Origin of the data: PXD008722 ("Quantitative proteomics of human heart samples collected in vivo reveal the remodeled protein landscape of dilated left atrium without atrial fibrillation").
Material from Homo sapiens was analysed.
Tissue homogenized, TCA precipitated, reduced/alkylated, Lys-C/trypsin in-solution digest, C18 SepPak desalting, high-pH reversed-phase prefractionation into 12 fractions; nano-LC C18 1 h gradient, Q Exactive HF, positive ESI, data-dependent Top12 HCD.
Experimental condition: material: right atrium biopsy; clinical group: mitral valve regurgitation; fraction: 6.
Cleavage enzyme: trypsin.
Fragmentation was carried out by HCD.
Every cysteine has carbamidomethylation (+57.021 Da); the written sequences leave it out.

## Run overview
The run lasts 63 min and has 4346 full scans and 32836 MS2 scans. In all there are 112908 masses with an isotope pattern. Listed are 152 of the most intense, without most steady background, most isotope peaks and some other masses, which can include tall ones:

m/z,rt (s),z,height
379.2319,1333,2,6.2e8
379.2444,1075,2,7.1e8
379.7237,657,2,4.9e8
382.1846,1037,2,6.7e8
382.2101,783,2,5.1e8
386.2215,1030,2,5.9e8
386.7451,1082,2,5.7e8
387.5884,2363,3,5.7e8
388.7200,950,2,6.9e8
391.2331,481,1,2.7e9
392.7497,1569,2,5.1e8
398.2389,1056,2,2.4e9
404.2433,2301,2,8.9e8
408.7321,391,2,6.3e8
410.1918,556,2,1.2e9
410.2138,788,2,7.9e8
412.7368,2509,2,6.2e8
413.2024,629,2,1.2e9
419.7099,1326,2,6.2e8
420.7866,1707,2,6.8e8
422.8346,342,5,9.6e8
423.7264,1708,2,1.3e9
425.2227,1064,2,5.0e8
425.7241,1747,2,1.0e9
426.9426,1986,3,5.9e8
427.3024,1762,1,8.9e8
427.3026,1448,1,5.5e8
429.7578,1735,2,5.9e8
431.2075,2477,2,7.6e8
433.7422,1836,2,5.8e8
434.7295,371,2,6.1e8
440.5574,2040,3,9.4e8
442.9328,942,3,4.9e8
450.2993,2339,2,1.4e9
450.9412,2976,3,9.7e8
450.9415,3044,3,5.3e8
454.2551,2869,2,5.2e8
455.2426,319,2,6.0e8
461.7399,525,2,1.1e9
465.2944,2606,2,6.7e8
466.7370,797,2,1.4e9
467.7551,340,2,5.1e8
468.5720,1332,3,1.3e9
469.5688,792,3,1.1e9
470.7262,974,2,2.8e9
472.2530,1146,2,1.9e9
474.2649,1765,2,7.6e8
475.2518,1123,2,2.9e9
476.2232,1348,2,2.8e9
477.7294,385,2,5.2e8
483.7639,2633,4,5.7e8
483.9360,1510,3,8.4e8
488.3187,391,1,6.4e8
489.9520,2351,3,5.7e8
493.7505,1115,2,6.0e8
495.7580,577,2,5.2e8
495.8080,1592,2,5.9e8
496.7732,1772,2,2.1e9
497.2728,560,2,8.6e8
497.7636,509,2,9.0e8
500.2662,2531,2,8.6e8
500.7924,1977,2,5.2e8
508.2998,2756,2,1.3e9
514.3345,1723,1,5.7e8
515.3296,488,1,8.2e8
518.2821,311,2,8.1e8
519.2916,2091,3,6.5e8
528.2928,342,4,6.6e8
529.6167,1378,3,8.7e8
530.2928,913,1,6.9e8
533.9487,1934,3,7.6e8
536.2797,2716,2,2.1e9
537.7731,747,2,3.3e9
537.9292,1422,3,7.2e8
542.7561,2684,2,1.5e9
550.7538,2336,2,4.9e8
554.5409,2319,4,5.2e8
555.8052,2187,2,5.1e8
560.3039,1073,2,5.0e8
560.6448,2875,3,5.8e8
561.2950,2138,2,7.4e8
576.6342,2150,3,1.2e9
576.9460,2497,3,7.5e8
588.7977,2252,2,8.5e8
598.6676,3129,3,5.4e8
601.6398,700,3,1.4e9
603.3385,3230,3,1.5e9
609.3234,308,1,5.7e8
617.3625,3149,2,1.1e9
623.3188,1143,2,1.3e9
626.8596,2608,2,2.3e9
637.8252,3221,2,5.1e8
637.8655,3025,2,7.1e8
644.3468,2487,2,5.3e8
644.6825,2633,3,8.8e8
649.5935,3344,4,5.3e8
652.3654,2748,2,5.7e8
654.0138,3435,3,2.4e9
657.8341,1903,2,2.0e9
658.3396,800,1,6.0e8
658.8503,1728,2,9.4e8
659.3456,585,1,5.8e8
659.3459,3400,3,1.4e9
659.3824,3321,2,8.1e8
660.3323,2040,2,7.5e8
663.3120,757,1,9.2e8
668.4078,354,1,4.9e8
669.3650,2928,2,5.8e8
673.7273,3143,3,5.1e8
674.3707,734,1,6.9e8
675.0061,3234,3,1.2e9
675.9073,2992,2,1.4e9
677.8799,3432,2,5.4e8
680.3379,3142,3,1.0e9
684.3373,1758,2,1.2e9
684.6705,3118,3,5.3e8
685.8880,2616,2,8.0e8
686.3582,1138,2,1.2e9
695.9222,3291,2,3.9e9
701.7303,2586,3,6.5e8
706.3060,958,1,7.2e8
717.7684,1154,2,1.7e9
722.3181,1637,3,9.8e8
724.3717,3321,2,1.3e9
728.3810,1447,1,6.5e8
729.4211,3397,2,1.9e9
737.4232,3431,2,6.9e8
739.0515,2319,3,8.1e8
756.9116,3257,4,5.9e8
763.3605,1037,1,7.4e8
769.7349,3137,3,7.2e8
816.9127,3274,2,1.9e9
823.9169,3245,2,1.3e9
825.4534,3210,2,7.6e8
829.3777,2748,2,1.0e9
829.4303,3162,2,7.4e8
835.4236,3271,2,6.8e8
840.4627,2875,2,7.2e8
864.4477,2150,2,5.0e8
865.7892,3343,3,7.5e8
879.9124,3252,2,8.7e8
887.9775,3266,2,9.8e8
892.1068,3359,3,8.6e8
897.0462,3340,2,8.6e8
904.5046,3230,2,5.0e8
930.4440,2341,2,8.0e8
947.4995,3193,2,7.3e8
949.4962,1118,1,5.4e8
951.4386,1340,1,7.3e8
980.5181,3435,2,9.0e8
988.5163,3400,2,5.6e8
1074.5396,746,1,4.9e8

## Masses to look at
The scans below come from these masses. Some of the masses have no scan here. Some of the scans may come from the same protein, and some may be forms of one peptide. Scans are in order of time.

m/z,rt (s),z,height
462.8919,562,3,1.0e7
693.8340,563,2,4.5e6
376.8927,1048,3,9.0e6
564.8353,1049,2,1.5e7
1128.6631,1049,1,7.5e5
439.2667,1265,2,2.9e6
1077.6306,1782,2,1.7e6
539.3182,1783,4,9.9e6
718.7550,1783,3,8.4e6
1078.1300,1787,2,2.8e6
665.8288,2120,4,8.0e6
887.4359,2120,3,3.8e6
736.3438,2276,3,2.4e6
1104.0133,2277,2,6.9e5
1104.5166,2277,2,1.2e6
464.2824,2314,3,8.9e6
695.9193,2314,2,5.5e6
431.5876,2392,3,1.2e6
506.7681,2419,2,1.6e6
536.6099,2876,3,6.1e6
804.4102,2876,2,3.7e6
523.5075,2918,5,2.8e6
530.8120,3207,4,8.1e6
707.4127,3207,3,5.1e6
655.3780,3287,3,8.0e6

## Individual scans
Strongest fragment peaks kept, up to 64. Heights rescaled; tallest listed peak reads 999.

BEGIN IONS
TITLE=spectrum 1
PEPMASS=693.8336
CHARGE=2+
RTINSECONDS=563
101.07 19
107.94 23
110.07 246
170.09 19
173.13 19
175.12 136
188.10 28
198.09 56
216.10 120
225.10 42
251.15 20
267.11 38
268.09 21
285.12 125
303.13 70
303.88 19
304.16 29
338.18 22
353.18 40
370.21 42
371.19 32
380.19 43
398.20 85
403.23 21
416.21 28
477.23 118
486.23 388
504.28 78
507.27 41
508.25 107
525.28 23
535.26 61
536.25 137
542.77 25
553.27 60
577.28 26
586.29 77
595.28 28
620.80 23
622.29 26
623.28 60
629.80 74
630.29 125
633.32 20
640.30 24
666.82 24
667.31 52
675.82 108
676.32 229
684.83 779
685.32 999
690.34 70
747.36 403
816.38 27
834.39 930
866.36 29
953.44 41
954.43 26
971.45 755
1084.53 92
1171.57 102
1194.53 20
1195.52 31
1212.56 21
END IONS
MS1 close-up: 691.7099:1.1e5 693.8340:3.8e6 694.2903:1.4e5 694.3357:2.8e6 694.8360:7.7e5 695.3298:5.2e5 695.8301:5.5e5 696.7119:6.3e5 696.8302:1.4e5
Identified fragments: 101.07 a1+, 110.07 immonium H, 175.12 y1+, 188.10 a2+, 198.09 b2-H2O+, 216.10 b2+, 225.10 HS internal, 251.15 IH internal, 285.12 b3-H2O+, 303.13 b3+, 304.16 y2+, 338.18 SIH internal, 398.20 b4-H2O+, 403.23 y3+, 416.21 b4+, 477.23 y9-H2O++, 486.23 y9++, 504.28 y4+, 525.28 a5+, 535.26 b5-H2O+, 536.25 b5-NH3+, 542.77 y10++, 553.27 b5+, 577.28 y11-H2O++, 586.29 y11++, 620.80 y12-H2O++, 622.29 b6-H2O+, 623.28 b6-NH3+, 629.80 y12++, 633.32 y5+, 640.30 b6+, 684.83 parent-H2O++, 685.32 parent-NH3++, 690.34 y6+, 747.36 y7+, 816.38 y8-H2O+, 834.39 y8+, 866.36 b9-NH3+, 953.44 y9-H2O+, 954.43 y9-NH3+, 971.45 y9+, 1084.53 y10+, 1171.57 y11+, 1194.53 b12-H2O+, 1195.52 b12-NH3+, 1212.56 b12+
Top hit: QSSIHSGGETVER (confidence 99%)
Source protein: Isoform 6 of Titin (TTN, Q8WZ42-6)

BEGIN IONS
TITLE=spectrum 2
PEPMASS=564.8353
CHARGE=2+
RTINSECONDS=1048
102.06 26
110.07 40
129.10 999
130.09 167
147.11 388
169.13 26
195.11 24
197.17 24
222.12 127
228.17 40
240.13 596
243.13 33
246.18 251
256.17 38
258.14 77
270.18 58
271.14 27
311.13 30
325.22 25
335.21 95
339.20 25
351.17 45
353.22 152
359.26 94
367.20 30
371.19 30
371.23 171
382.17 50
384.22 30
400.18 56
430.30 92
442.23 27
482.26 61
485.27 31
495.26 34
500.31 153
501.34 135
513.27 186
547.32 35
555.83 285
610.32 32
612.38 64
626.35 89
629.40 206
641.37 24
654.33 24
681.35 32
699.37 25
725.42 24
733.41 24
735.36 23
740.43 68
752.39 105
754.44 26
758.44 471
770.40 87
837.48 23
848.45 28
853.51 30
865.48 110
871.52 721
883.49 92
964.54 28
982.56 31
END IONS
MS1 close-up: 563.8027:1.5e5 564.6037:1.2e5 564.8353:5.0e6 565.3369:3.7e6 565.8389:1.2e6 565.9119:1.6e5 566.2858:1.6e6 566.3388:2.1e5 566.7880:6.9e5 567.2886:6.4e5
Identified fragments: 102.06 a1+, 129.10 y1-H2O+, 130.09 y1-NH3+, 147.11 y1+, 228.17 y2-H2O+, 240.13 b2-H2O+, 243.13 LE internal, 246.18 y2+, 256.17 AAI internal, 258.14 b2+, 271.14 QAA internal, 353.22 b3-H2O+, 359.26 y3+, 371.19 LEQ internal, 371.23 b3+, 384.22 QAAI internal, 400.18 EQAA internal, 430.30 y4+, 442.23 LEQA internal, 482.26 b4-H2O+, 500.31 y9++, 501.34 y5+, 555.83 parent-H2O++, 610.32 b5-H2O+, 629.40 y6+, 681.35 b6-H2O+, 699.37 b6+, 740.43 y7-H2O+, 752.39 b7-H2O+, 758.44 y7+, 770.40 b7+, 853.51 y8-H2O+, 865.48 b8-H2O+, 871.52 y8+, 883.49 b8+, 964.54 b9-H2O+, 982.56 b9+
Top hit: EKLEQAAIVK (confidence 99%)
Source protein: Peptidyl-prolyl cis-trans isomerase FKBP5 (FKBP5, Q13451)

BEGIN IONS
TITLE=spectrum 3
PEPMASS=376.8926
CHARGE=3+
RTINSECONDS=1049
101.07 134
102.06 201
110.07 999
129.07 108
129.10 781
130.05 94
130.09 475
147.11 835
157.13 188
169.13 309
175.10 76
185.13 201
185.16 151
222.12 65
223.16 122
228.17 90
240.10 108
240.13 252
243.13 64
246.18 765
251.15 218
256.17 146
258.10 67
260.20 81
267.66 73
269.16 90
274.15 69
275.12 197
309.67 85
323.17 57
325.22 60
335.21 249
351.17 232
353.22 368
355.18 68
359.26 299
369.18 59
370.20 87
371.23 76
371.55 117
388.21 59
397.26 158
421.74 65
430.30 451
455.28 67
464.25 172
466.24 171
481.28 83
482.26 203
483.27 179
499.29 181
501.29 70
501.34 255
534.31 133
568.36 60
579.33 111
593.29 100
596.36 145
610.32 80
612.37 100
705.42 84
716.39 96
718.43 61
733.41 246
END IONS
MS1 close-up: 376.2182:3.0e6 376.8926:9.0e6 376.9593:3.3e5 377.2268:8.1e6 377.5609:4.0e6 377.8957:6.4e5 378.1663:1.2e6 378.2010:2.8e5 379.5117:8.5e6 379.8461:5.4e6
Same neutral mass as scan 2, in a different charge state and at about the same time. The peaks in common include scan 2's b3+, y1+, y2+, y3+, y4+ and y5+.
Identified fragments: 101.07 immonium Q, 102.06 a1+, 129.10 y1-H2O+, 130.09 y1-NH3+, 147.11 y1+, 228.17 y2-H2O+, 240.13 b2-H2O+, 246.18 y2+, 256.17 AAI internal, 353.22 b3-H2O+, 359.26 y3+, 371.23 b3+, 430.30 y4+, 482.26 b4-H2O+, 483.27 b9-NH3++, 499.29 KLEQ internal, 501.34 y5+, 610.32 b5-H2O+, 612.37 y6-NH3+
Top hit: EKLEQAAIVK (confidence 99%)
Source protein: Peptidyl-prolyl cis-trans isomerase FKBP5 (FKBP5, Q13451)

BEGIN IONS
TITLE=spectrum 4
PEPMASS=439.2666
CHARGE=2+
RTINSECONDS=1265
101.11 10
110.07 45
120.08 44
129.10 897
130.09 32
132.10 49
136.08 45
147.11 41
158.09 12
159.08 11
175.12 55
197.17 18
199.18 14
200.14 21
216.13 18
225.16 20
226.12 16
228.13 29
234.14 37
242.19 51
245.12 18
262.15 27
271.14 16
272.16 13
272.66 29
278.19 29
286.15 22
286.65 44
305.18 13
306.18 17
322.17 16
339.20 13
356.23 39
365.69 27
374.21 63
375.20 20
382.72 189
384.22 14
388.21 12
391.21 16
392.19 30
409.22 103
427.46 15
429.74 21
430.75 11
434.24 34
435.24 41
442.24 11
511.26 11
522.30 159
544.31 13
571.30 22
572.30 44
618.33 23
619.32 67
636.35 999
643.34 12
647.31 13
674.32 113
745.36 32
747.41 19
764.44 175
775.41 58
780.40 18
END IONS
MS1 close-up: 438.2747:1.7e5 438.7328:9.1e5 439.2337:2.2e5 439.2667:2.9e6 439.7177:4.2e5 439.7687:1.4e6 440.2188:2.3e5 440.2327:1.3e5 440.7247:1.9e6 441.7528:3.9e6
Identified fragments: 101.11 immonium K, 120.08 immonium F, 158.09 y1-NH3+, 175.12 y1+, 200.14 NL-CO internal, 225.16 b2-NH3+, 228.13 NL internal, 242.19 b2+, 245.12 y2-NH3+, 262.15 y2+, 339.20 b3-NH3+, 356.23 b3+, 374.21 y6-NH3++, 375.20 NLF internal, 382.72 y6++, 391.21 y3-H2O+, 392.19 y3-NH3+, 409.22 y3+, 430.75 parent-NH3++, 522.30 y4+, 618.33 y5-H2O+, 619.32 y5-NH3+, 636.35 y5+, 747.41 y6-NH3+, 764.44 y6+
Top hit: IKNLFSR (confidence 99%)
Source protein: Isoform 2 of Neutral alpha-glucosidase AB (GANAB, Q14697-2)

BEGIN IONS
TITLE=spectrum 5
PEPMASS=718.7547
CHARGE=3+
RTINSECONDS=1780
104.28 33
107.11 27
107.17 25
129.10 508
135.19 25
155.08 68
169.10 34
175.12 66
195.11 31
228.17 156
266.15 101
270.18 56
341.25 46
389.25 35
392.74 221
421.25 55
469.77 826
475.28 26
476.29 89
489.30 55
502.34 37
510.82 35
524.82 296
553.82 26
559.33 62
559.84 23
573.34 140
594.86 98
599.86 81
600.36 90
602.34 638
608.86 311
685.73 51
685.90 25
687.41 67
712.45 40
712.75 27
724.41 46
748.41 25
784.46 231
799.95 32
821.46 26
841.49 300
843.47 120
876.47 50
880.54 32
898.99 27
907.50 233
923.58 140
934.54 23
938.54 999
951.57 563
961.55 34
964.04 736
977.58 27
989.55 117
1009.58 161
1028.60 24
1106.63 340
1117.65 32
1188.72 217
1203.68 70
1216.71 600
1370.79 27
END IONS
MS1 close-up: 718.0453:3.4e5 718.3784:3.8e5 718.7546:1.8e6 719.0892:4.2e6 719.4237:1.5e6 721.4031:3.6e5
Identified fragments: 155.08 PG internal, 169.10 PA internal, 175.12 y1+, 195.11 PP internal, 228.17 b2+, 266.15 APP internal, 341.25 b3+, 389.25 y3+, 392.74 y7++, 421.25 y8++, 469.77 y9++, 476.29 b9++, 502.34 y4+, 524.82 b10++, 553.82 y11++, 573.34 b11++, 599.86 b12-H2O++, 600.36 b12-H2O++ iso1, 602.34 y12++, 608.86 b12++, 685.73 y20+++, 685.90 b14++, 687.41 y6+, 712.45 b6+, 712.75 parent-H2O+++, 784.46 y7+, 799.95 y16++, 841.49 y8+, 843.47 y17++, 880.54 b8+, 898.99 y18-NH3++, 907.50 y18++, 923.58 a9+, 934.54 b9-NH3+, 938.54 y9+, 951.57 b9+, 964.04 y19++, 1009.58 y10+, 1106.63 y11+, 1188.72 a12+, 1203.68 y12+, 1216.71 b12+, 1370.79 b14+
Top hit: VKLQSRPAAPPAPGPGQLTLR (confidence 99%)
Source protein: Synaptic vesicle membrane protein VAT-1 homolog (VAT1, Q99536)

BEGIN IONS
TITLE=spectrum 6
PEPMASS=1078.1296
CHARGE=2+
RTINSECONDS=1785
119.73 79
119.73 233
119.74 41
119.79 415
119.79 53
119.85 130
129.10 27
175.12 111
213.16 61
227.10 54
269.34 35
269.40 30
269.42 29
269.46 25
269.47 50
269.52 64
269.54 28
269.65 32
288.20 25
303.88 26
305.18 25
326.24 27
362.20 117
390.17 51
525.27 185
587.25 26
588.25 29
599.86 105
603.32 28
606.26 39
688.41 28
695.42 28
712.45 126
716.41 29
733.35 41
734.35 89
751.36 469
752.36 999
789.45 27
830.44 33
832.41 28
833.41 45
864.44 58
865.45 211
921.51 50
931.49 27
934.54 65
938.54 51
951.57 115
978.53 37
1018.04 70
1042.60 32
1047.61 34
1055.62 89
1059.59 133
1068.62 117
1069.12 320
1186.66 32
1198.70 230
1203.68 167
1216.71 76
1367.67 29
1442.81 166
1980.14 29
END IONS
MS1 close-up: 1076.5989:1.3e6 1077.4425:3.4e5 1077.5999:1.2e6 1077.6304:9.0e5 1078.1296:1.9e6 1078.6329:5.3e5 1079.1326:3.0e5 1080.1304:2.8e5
Identified fragments: 175.12 y1+, 288.20 y2+, 599.86 b12-H2O++, 695.42 b6-NH3+, 712.45 b6+, 921.51 y9-NH3+, 934.54 b9-NH3+, 938.54 y9+, 951.57 b9+, 1068.62 parent-H2O++, 1069.12 parent-NH3++, 1186.66 y12-NH3+, 1198.70 b12-H2O+, 1203.68 y12+, 1216.71 b12+, 1442.81 y15+, 1980.14 b20+
Top hit: VKLQSRPAAPPAPGPGQLTLR with an M+1 precursor (confidence 90%)
Source protein: Synaptic vesicle membrane protein VAT-1 homolog (VAT1, Q99536)

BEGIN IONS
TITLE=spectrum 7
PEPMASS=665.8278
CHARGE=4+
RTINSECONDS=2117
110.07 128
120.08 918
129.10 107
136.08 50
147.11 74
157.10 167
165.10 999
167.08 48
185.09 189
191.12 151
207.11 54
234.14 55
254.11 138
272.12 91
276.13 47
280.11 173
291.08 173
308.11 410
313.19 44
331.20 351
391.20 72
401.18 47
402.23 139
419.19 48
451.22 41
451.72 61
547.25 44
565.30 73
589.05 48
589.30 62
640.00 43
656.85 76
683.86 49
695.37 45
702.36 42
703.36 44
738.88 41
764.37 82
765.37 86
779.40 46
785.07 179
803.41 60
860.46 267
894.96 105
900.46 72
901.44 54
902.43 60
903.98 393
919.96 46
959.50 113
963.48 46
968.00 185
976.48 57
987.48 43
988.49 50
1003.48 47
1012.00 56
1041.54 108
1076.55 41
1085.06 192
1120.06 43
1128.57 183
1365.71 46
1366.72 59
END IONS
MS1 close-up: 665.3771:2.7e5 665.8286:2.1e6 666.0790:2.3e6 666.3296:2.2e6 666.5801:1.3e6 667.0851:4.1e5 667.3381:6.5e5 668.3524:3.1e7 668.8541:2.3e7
Identified fragments: 110.07 immonium H, 120.08 immonium F, 129.10 y1-H2O+, 136.08 immonium Y, 147.11 y1+, 157.10 y3-H2O++, 167.08 PS-H2O internal, 185.09 PS internal, 234.14 y2+, 254.11 PSS-H2O internal, 272.12 PSS internal, 276.13 FQ internal, 280.11 a2+, 308.11 b2+, 313.19 y3-H2O+, 331.20 y3+, 402.23 y4+, 419.19 PSSF internal, 547.25 PSSFQ internal, 565.30 y5+, 589.05 y22++++, 589.30 y22++++ iso1, 702.36 y6+, 785.07 y22+++, 803.41 y7+, 860.46 y16++, 900.46 y8+, 903.98 y17++, 959.50 y18-NH3++, 968.00 y18++, 987.48 y9+, 988.49 y9+ iso1, 1041.54 y19++, 1076.55 y20-NH3++, 1085.06 y20++, 1120.06 y21-NH3++, 1128.57 y21++, 1365.71 y13+, 1366.72 y13+ iso1
Top hit: FCPSSFQSPTRPPLASPTHYAPSK (confidence 99%)
Source protein: 5'-AMP-activated protein kinase subunit gamma-2 (PRKAG2, Q9UGJ0)

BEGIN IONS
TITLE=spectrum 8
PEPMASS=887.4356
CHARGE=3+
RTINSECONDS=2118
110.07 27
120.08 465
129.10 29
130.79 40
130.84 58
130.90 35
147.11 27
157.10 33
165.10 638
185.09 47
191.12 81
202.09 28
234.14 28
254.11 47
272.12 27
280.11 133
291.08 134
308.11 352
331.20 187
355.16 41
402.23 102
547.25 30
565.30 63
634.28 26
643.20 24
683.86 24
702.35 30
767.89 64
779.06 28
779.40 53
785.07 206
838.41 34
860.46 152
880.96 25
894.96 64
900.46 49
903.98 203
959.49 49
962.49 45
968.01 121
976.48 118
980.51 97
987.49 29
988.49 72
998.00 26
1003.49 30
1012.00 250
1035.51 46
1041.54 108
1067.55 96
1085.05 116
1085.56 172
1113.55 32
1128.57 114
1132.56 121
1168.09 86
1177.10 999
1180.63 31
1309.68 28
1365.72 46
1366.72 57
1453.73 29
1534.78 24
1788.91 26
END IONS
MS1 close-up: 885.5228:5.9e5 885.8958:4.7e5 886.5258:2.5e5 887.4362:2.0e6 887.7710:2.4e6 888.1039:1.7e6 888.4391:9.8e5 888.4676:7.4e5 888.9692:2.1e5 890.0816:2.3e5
Same neutral mass as scan 7, in a different charge state and at about the same time. The peaks in common include that scan's y13+, y16++, y17++, y18++, y19++, y20++, y21++ and y22+++.
Identified fragments: 110.07 immonium H, 120.08 immonium F, 129.10 y1-H2O+, 147.11 y1+, 157.10 y3-H2O++, 185.09 PS internal, 234.14 y2+, 254.11 PSS-H2O internal, 272.12 PSS internal, 280.11 a2+, 308.11 b2+, 331.20 y3+, 402.23 y4+, 547.25 PSSFQ internal, 565.30 y5+, 634.28 PSSFQS internal, 702.35 y6+, 785.07 y22+++, 838.41 y23+++, 860.46 y16++, 900.46 y8+, 903.98 y17++, 959.49 y18-NH3++, 968.01 y18++, 987.49 y9+, 1041.54 y19++, 1085.05 y20++, 1085.56 y20++ iso1, 1128.57 y21++, 1168.09 y22-H2O++, 1177.10 y22++, 1365.72 y13+, 1366.72 y13+ iso1
Top hit: FCPSSFQSPTRPPLASPTHYAPSK (confidence 99%)
Source protein: 5'-AMP-activated protein kinase subunit gamma-2 (PRKAG2, Q9UGJ0)

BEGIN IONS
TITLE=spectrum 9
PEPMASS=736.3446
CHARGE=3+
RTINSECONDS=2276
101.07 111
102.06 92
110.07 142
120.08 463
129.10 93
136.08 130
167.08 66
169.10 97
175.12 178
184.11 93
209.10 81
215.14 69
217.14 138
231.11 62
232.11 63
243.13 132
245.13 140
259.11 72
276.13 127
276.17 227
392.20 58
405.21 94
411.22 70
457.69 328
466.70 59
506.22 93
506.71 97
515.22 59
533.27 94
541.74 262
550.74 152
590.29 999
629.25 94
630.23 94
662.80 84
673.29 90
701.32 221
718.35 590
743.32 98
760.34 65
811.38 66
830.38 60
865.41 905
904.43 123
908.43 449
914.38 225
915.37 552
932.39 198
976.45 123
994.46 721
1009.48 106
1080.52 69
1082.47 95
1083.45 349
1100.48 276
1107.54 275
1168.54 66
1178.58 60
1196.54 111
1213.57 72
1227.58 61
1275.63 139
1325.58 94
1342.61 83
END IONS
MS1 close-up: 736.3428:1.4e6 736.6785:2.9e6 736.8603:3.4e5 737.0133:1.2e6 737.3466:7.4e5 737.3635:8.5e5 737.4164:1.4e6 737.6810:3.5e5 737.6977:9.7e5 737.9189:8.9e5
Identified fragments: 101.07 a1+, 102.06 immonium E, 110.07 immonium H, 120.08 immonium F, 136.08 immonium Y, 169.10 PA internal, 175.12 y1+, 215.14 LE-CO internal, 232.11 a2+, 243.13 LE internal, 276.13 FQ internal, 276.17 y2+, 405.21 y3+, 411.22 PALE internal, 457.69 b8-H2O++, 466.70 b8++, 506.22 b9-H2O++, 506.71 b9-NH3++, 515.22 b9++, 533.27 y4+, 541.74 b10-H2O++, 550.74 b10++, 590.29 y5+, 629.25 b5-H2O+, 630.23 b5-NH3+, 662.80 b12-H2O++, 701.32 y6-NH3+, 718.35 y6+, 743.32 b6-NH3+, 760.34 b6+, 865.41 y7+, 914.38 b8-H2O+, 915.37 b8-NH3+, 932.39 b8+, 976.45 y8-H2O+, 994.46 y8+, 1082.47 b10-H2O+, 1083.45 b10-NH3+, 1100.48 b10+, 1107.54 y9+, 1178.58 y10+, 1196.54 b11-NH3+, 1213.57 b11+, 1275.63 y11+, 1325.58 b12-NH3+, 1342.61 b12+
Top hit: QMYSHIGDPALEFQGQETR (confidence 99%)
Source protein: Isoform 6 of Titin (TTN, Q8WZ42-6)

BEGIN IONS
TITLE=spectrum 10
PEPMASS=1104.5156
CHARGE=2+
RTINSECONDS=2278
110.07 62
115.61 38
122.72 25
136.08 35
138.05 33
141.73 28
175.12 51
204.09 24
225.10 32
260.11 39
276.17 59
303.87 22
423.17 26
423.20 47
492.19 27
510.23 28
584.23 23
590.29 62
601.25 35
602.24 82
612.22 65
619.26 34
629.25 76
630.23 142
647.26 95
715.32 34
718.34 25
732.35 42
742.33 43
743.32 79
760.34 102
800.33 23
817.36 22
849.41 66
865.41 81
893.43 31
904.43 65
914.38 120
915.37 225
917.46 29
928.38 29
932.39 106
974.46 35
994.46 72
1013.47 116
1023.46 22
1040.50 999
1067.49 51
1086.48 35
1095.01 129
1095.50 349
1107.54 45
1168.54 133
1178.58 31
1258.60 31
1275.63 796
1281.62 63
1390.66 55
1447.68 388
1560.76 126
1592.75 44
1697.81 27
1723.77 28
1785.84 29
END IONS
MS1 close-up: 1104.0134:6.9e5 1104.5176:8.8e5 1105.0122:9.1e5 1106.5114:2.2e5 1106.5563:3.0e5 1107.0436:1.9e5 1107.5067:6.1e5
Identified fragments: 110.07 immonium H, 136.08 immonium Y, 175.12 y1+, 225.10 SH internal, 260.11 b2+, 276.17 y2+, 423.17 b3+, 423.20 HIGD internal, 492.19 b4-H2O+, 590.29 y5+, 619.26 a5+, 629.25 b5-H2O+, 630.23 b5-NH3+, 647.26 b5+, 718.34 y6+, 732.35 a6+, 742.33 b6-H2O+, 743.32 b6-NH3+, 760.34 b6+, 800.33 b7-NH3+, 817.36 b7+, 849.41 y15++, 865.41 y7+, 914.38 b8-H2O+, 915.37 b8-NH3+, 932.39 b8+, 974.46 y17++, 994.46 y8+, 1095.01 parent-H2O++, 1095.50 parent-NH3++, 1107.54 y9+, 1178.58 y10+, 1258.60 y11-NH3+, 1275.63 y11+, 1390.66 y12+, 1447.68 y13+, 1560.76 y14+, 1697.81 y15+
Top hit: QMYSHIGDPALEFQGQETR with an M+1 precursor (confidence 99%)
Source protein: Isoform 6 of Titin (TTN, Q8WZ42-6)

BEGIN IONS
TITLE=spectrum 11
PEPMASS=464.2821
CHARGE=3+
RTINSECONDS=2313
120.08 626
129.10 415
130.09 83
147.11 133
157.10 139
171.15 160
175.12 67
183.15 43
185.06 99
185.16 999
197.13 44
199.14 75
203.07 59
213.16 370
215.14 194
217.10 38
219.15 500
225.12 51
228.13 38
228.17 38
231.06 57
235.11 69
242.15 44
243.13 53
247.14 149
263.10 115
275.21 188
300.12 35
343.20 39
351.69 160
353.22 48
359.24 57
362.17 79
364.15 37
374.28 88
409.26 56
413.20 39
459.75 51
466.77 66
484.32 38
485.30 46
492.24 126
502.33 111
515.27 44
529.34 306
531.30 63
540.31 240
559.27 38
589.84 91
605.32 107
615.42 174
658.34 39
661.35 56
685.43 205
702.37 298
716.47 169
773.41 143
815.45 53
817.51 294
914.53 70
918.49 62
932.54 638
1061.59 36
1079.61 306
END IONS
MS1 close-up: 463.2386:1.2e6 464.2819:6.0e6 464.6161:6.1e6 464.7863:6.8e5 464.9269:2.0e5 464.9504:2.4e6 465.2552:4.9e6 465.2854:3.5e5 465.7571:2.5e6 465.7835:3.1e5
Identified fragments: 120.08 immonium F, 129.10 y1-H2O+, 130.09 y1-NH3+, 147.11 y1+, 171.15 VV-CO internal, 185.16 a2+, 197.13 TL-H2O internal, 199.14 VV internal, 213.16 b2+, 215.14 TL internal, 219.15 VF-CO internal, 228.13 QV internal, 228.17 VK internal, 235.11 FD-CO internal, 242.15 LQ internal, 247.14 VF internal, 263.10 FD internal, 275.21 y2+, 343.20 TLQ internal, 362.17 VFD internal, 364.15 FDT internal, 374.28 y3+, 409.26 y7++, 466.77 y8++, 484.32 y4-H2O+, 485.30 y4-NH3+, 502.33 y4+, 531.30 y9-H2O++, 540.31 y9++, 589.84 y10++, 615.42 y5+, 716.47 y6+, 817.51 y7+, 914.53 y8-H2O+, 932.54 y8+, 1061.59 y9-H2O+, 1079.61 y9+
Top hit: LVVFDTTLQVKK (confidence 99%)
Source protein: 5'-AMP-activated protein kinase subunit gamma-2 (PRKAG2, Q9UGJ0)

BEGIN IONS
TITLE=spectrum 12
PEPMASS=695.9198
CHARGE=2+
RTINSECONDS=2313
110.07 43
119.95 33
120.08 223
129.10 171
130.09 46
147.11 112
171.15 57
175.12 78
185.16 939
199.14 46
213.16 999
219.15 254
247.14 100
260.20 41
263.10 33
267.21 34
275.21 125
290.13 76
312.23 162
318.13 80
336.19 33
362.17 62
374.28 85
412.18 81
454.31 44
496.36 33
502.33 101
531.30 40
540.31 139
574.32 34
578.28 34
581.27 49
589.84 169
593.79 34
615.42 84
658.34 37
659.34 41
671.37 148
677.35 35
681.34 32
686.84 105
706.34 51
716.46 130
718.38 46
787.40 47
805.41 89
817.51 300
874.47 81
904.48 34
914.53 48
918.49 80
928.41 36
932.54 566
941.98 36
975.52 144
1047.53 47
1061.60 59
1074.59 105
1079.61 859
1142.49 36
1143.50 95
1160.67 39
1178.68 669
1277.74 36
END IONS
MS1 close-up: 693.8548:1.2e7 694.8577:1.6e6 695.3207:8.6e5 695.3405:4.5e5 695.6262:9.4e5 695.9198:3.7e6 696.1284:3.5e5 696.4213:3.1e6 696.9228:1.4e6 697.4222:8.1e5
Same neutral mass as scan 11, at another charge and at about the same time. Recurring here: scan 11's y4+, y5+, y6+, y7+, y8+, y9+, y9++ and y10++.
Identified fragments: 120.08 immonium F, 129.10 y1-H2O+, 130.09 y1-NH3+, 147.11 y1+, 171.15 VV-CO internal, 185.16 a2+, 199.14 VV internal, 213.16 b2+, 219.15 VF-CO internal, 247.14 VF internal, 263.10 FD internal, 275.21 y2+, 312.23 b3+, 318.13 DTT internal, 362.17 VFD internal, 374.28 y3+, 502.33 y4+, 531.30 y9-H2O++, 540.31 y9++, 574.32 b5+, 589.84 y10++, 615.42 y5+, 716.46 y6+, 817.51 y7+, 914.53 y8-H2O+, 932.54 y8+, 1061.60 y9-H2O+, 1079.61 y9+, 1160.67 y10-H2O+, 1178.68 y10+, 1277.74 y11+
Top hit: LVVFDTTLQVKK (confidence 99%)
Source protein: 5'-AMP-activated protein kinase subunit gamma-2 (PRKAG2, Q9UGJ0)

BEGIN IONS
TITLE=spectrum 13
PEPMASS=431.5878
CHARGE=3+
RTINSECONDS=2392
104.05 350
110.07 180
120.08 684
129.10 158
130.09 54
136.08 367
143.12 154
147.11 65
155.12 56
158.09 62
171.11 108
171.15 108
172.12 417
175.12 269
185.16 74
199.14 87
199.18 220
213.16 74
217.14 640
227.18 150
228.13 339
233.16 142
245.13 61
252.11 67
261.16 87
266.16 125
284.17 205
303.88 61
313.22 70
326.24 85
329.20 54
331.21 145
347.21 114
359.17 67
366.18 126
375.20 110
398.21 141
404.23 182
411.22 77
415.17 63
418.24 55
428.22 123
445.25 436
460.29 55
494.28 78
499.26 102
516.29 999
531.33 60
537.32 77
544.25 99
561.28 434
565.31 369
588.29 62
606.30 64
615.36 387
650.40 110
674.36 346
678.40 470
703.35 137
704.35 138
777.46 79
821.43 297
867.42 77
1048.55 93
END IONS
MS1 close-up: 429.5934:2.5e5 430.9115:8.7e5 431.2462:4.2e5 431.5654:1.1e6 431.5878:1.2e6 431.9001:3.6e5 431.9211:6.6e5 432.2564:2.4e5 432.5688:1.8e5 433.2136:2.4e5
Identified fragments: 120.08 immonium F, 158.09 y1-NH3+, 175.12 y1+, 329.20 b3-H2O+, 331.21 y3+, 347.21 b3+, 366.18 AFF internal, 428.22 y4-NH3+, 445.25 y4+, 494.28 b4+, 499.26 y5-NH3+, 516.29 y5+, 537.32 a5+, 565.31 b5+, 615.36 y6+, 650.40 a6+, 678.40 b6+, 777.46 b7+
Top hit: KAFFALVANGVR (confidence 99%)
Source protein: 5'-AMP-activated protein kinase subunit gamma-2 (PRKAG2, Q9UGJ0) (or a close relative)
Probable co-eluting peptide: MIGGLFIYNHK, charge 3, m/z 431.57; its peaks: 147.11 y1+, 245.13 b2+, 284.17 y2+, 359.17 b4+, 398.21 y3+, 561.28 y4+, 674.36 y5+, 821.43 y6+, 1048.55 y9+

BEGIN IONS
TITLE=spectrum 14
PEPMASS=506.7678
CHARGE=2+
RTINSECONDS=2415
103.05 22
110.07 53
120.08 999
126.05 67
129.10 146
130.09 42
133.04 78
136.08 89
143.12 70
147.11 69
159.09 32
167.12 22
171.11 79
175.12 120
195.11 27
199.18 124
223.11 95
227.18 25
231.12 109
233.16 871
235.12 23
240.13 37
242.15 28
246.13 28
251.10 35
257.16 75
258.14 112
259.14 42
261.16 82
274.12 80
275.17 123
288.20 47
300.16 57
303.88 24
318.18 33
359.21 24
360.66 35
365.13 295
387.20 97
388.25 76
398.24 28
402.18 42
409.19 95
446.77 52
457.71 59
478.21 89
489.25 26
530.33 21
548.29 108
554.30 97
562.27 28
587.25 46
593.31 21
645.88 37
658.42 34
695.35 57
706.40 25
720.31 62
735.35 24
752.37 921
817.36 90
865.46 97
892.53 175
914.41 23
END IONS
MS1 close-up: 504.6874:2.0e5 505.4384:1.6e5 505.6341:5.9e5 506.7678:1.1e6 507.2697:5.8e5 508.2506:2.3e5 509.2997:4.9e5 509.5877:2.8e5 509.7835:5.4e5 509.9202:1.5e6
Identified fragments: 120.08 immonium F, 129.10 y1-H2O+, 130.09 y1-NH3+, 133.04 immonium C(cam), 143.12 IG-CO internal, 147.11 y1+, 171.11 IG internal, 233.16 a2+, 242.15 IQ internal, 246.13 CI-CO internal, 257.16 y2-H2O+, 258.14 y2-NH3+, 261.16 b2+, 274.12 CI internal, 275.17 y2+, 318.18 b3+, 365.13 GFC internal, 388.25 y3+, 402.18 CIQ internal, 478.21 IGFC internal, 548.29 y4+, 695.35 y5+, 735.35 y6-NH3+, 752.37 y6+, 865.46 y7+
Top hit: FIGFCIQK (confidence 99%)
Source protein: UDP-N-acetylhexosamine pyrophosphorylase (UAP1, Q16222)

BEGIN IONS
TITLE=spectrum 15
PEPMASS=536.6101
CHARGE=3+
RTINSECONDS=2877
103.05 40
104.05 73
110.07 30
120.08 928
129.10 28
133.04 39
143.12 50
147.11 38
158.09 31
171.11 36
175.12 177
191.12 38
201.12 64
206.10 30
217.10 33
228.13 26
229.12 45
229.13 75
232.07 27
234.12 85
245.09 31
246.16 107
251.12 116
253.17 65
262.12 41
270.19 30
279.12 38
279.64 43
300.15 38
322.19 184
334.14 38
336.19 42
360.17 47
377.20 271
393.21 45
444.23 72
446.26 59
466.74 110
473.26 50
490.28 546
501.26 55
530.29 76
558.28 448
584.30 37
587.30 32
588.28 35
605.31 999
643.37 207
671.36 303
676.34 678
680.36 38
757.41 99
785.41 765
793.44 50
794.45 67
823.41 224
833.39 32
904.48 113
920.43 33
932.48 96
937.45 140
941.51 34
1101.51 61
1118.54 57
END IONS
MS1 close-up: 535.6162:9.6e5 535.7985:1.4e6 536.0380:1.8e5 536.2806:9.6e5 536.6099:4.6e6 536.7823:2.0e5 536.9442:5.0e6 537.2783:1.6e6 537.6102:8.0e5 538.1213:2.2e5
Identified fragments: 104.05 immonium M, 120.08 immonium F, 133.04 immonium C(cam), 143.12 GL-CO internal, 158.09 y1-NH3+, 171.11 GL internal, 175.12 y1+, 201.12 DL-CO internal, 228.13 LN internal, 229.12 DL internal, 229.13 y2-NH3+, 232.07 AC internal, 234.12 NF-CO internal, 246.16 y2+, 253.17 b2-NH3+, 262.12 NF internal, 270.19 b2+, 279.64 b5++, 300.15 ADL internal, 334.14 FAD internal, 336.19 b6++, 360.17 y3-NH3+, 377.20 y3+, 393.21 b7++, 466.74 b8++, 473.26 y4-NH3+, 490.28 y4+, 501.26 b4+, 530.29 a5+, 558.28 b5+, 587.30 y5-H2O+, 588.28 y5-NH3+, 605.31 y5+, 643.37 a6+, 671.36 b6+, 676.34 y6+, 757.41 a7+, 785.41 b7+, 823.41 y7+, 904.48 a8+, 920.43 y8-NH3+, 932.48 b8+, 937.45 y8+, 1101.51 b10-NH3+, 1118.54 b10+
Top hit: LRACGLNFADLMAR (confidence 99%)
Source protein: Synaptic vesicle membrane protein VAT-1 homolog (VAT1, Q99536)

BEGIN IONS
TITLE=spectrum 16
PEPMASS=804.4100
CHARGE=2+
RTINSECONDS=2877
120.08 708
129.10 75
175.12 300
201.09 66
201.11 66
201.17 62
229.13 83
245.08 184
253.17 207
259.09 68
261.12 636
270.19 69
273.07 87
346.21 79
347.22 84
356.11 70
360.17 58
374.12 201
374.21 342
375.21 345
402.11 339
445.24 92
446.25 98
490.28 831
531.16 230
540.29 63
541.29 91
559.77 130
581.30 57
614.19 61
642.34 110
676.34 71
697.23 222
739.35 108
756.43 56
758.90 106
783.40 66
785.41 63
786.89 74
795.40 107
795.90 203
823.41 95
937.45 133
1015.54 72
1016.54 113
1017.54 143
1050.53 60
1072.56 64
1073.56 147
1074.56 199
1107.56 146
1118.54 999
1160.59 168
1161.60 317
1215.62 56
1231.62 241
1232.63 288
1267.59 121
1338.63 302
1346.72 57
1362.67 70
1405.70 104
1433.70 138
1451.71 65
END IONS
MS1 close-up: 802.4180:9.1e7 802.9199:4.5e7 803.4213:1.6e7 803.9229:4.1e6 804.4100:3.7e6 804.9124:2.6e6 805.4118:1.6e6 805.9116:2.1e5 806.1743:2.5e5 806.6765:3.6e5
The same neutral mass as scan 15, at another charge and at about the same time. Recurring here: that scan's b2+, b7+, b10+, y1+, y4+, y6+, y7+ and y8+.
Identified fragments: 120.08 immonium F, 175.12 y1+, 229.13 y2-NH3+, 253.17 b2-NH3+, 270.19 b2+, 360.17 y3-NH3+, 490.28 y4+, 559.77 b10++, 676.34 y6+, 739.35 y13-NH3++, 785.41 b7+, 795.40 parent-H2O++, 795.90 parent-NH3++, 823.41 y7+, 937.45 y8+, 1050.53 y9+, 1107.56 y10+, 1118.54 b10+, 1231.62 b11+, 1232.63 b11+ iso1, 1267.59 y11+, 1338.63 y12+, 1362.67 b12+, 1405.70 a13+, 1433.70 b13+
Top hit: LRACGLNFADLMAR (confidence 99%)
Source protein: Synaptic vesicle membrane protein VAT-1 homolog (VAT1, Q99536)

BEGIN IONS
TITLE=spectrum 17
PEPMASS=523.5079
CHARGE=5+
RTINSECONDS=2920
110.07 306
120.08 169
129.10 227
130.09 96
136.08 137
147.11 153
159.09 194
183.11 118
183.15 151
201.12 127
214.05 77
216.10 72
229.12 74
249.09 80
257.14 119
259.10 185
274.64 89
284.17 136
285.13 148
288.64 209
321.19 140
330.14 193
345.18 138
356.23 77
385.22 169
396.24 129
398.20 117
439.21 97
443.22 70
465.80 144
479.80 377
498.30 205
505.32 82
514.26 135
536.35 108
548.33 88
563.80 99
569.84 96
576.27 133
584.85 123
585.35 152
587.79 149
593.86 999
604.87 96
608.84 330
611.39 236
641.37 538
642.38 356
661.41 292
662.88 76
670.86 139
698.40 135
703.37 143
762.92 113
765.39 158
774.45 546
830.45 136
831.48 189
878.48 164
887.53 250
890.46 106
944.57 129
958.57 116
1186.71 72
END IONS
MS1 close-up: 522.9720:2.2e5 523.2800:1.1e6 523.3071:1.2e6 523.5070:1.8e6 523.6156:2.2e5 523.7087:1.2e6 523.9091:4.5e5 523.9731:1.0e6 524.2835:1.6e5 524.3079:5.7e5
Identified fragments: 110.07 immonium H, 129.10 y1-H2O+, 130.09 y1-NH3+, 136.08 immonium Y, 147.11 y1+, 183.11 IS-H2O internal, 201.12 IS internal, 229.12 ID internal, 259.10 SGN internal, 284.17 y2+, 330.14 SGNA internal, 356.23 b3+, 385.22 y3+, 396.24 b10+++, 479.80 b8++, 498.30 y4+, 536.35 b9++, 584.85 b10-H2O++, 585.35 b10-NH3++, 593.86 b10++, 608.84 y11++, 611.39 y5+, 642.38 b11++, 774.45 y6+, 887.53 y7+, 958.57 y8+, 1186.71 b10+
Top hit: NKIHRLPVIDPISGNALYILTHK with an M+1 precursor (confidence 99%)
Source protein: 5'-AMP-activated protein kinase subunit gamma-2 (PRKAG2, Q9UGJ0)

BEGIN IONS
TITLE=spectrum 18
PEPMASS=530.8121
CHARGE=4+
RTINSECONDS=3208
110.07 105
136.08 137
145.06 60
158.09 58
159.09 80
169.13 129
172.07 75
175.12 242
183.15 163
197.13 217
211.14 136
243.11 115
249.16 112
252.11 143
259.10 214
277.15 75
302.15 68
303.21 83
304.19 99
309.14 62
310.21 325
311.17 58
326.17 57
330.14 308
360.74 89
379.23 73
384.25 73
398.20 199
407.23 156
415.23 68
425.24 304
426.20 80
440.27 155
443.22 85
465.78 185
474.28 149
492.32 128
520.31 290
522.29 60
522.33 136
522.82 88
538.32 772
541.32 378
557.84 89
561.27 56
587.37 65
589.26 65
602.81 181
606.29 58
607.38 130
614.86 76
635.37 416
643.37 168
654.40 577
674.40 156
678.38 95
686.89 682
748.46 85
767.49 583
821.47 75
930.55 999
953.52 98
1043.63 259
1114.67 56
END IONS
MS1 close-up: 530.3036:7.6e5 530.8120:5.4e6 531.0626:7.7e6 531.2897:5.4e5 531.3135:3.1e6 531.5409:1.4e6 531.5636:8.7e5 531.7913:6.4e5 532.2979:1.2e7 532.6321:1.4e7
Identified fragments: 110.07 immonium H, 136.08 immonium Y, 145.06 SG internal, 158.09 y1-NH3+, 169.13 PV-CO internal, 172.07 GN internal, 175.12 y1+, 183.15 a2+, 197.13 PV internal, 211.14 b2+, 243.11 GNA internal, 249.16 LY-CO internal, 259.10 SGN internal, 277.15 LY internal, 303.21 y2+, 310.21 b3+, 326.17 IDP internal, 330.14 SGNA internal, 384.25 y6++, 425.24 PVID internal, 440.27 y3+, 465.78 y7++, 520.31 b5-H2O+, 522.29 PVIDP internal, 538.32 b5+, 541.32 y4+, 557.84 y9++, 607.38 a6+, 614.86 y10++, 635.37 b6+, 643.37 y11++, 654.40 y5+, 678.38 y12-NH3++, 686.89 y12++, 748.46 b7+, 767.49 y6+, 930.55 y7+, 1043.63 y8+, 1114.67 y9+
Top hit: LPVIDPISGNALYILTHKR (confidence 99%)
Source protein: 5'-AMP-activated protein kinase subunit gamma-2 (PRKAG2, Q9UGJ0)

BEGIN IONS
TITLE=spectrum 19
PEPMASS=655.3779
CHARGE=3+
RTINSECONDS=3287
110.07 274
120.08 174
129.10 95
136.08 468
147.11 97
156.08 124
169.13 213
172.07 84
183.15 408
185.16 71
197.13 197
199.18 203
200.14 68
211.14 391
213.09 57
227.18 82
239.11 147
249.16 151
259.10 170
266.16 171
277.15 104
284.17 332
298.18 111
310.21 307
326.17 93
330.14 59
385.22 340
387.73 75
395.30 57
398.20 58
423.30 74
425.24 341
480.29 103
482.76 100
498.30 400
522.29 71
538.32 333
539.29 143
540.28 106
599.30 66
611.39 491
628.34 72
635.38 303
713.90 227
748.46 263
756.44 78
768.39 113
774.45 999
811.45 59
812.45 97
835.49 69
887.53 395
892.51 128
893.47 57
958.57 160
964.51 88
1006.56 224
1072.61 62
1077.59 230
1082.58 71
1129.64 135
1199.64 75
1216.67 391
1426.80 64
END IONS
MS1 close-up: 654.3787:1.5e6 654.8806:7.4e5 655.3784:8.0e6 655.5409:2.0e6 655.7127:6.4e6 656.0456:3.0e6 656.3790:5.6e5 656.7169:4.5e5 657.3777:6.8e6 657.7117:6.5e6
Compared with scan 18, this peptide measures about 156.11 Da lighter. Shared peaks include scan 18's b2+, b3+, b5+, b6+ and b7+. Shifted by that mass: that scan's y3+ to 284.17 (y2+ here), y4+ to 385.22 (y3+ here), y5+ to 498.30 (y4+ here), y6+ to 611.39 (y5+ here), y7+ to 774.45 (y6+ here).
Identified fragments: 110.07 immonium H, 129.10 y1-H2O+, 136.08 immonium Y, 147.11 y1+, 169.13 PV-CO internal, 172.07 GN internal, 183.15 a2+, 197.13 PV internal, 199.18 IL-CO internal, 211.14 b2+, 213.09 DP internal, 227.18 IL internal, 239.11 TH internal, 249.16 LY-CO internal, 259.10 SGN internal, 266.16 y2-H2O+, 277.15 LY internal, 284.17 y2+, 298.18 PIS internal, 310.21 b3+, 326.17 IDP internal, 330.14 SGNA internal, 385.22 y3+, 387.73 y6++, 395.30 a4+, 423.30 b4+, 425.24 PVID internal, 480.29 y4-H2O+, 498.30 y4+, 522.29 PVIDP internal, 538.32 b5+, 540.28 PISGNA internal, 611.39 y5+, 635.38 b6+, 713.90 y13++, 748.46 b7+, 756.44 y6-H2O+, 774.45 y6+, 835.49 b8+, 887.53 y7+, 892.51 b9+, 958.57 y8+, 1006.56 b10+, 1072.61 y9+, 1077.59 b11+, 1129.64 y10+, 1199.64 y11-NH3+, 1216.67 y11+, 1426.80 y13+
Top hit: LPVIDPISGNALYILTHK (confidence 95%)
Source protein: 5'-AMP-activated protein kinase subunit gamma-2 (PRKAG2, Q9UGJ0)

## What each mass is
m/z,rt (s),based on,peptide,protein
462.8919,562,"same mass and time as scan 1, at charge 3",QSSIHSGGETVER,TTN
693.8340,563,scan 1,QSSIHSGGETVER,TTN
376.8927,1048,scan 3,EKLEQAAIVK,FKBP5
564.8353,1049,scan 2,EKLEQAAIVK,FKBP5
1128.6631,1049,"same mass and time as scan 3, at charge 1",EKLEQAAIVK,FKBP5
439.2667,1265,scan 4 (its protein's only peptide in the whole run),IKNLFSR,GANAB (rests on one peptide)
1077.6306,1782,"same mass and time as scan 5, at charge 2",VKLQSRPAAPPAPGPGQLTLR,VAT1
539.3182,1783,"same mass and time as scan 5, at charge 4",VKLQSRPAAPPAPGPGQLTLR,VAT1
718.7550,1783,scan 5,VKLQSRPAAPPAPGPGQLTLR,VAT1
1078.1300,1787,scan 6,VKLQSRPAAPPAPGPGQLTLR with an M+1 precursor,VAT1
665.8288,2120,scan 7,FCPSSFQSPTRPPLASPTHYAPSK,PRKAG2
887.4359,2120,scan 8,FCPSSFQSPTRPPLASPTHYAPSK,PRKAG2
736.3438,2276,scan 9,QMYSHIGDPALEFQGQETR,TTN
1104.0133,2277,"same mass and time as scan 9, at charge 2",QMYSHIGDPALEFQGQETR,TTN
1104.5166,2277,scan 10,QMYSHIGDPALEFQGQETR with an M+1 precursor,TTN
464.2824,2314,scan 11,LVVFDTTLQVKK,PRKAG2
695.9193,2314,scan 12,LVVFDTTLQVKK,PRKAG2
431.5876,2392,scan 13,KAFFALVANGVR,PRKAG2 (or a close relative)
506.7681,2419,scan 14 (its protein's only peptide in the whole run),FIGFCIQK,UAP1 (rests on one peptide)
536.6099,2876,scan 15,LRACGLNFADLMAR,VAT1
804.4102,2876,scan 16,LRACGLNFADLMAR,VAT1
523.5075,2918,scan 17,NKIHRLPVIDPISGNALYILTHK with an M+1 precursor,PRKAG2
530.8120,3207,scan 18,LPVIDPISGNALYILTHKR,PRKAG2
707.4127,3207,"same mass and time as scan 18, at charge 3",LPVIDPISGNALYILTHKR,PRKAG2
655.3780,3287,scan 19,LPVIDPISGNALYILTHK,PRKAG2

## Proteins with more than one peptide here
- Scans 1, 9 and 10: 2 peptides of Isoform 6 of Titin (TTN, Q8WZ42-6). These scans cover residues 4620-4638 and 5015-5027 of its 5604 residues.
- Scans 5, 6, 15 and 16: 2 peptides of Synaptic vesicle membrane protein VAT-1 homolog (VAT1, Q99536). These scans cover residues 62-96 of its 393 residues.
- Scans 7, 8, 11, 12, 13, 17, 18 and 19: 6 peptides of 5'-AMP-activated protein kinase subunit gamma-2 (PRKAG2, Q9UGJ0). These scans cover residues 204-227, 280-302 and 380-403 of its 569 residues. 1 of the peptides could also come from a close relative.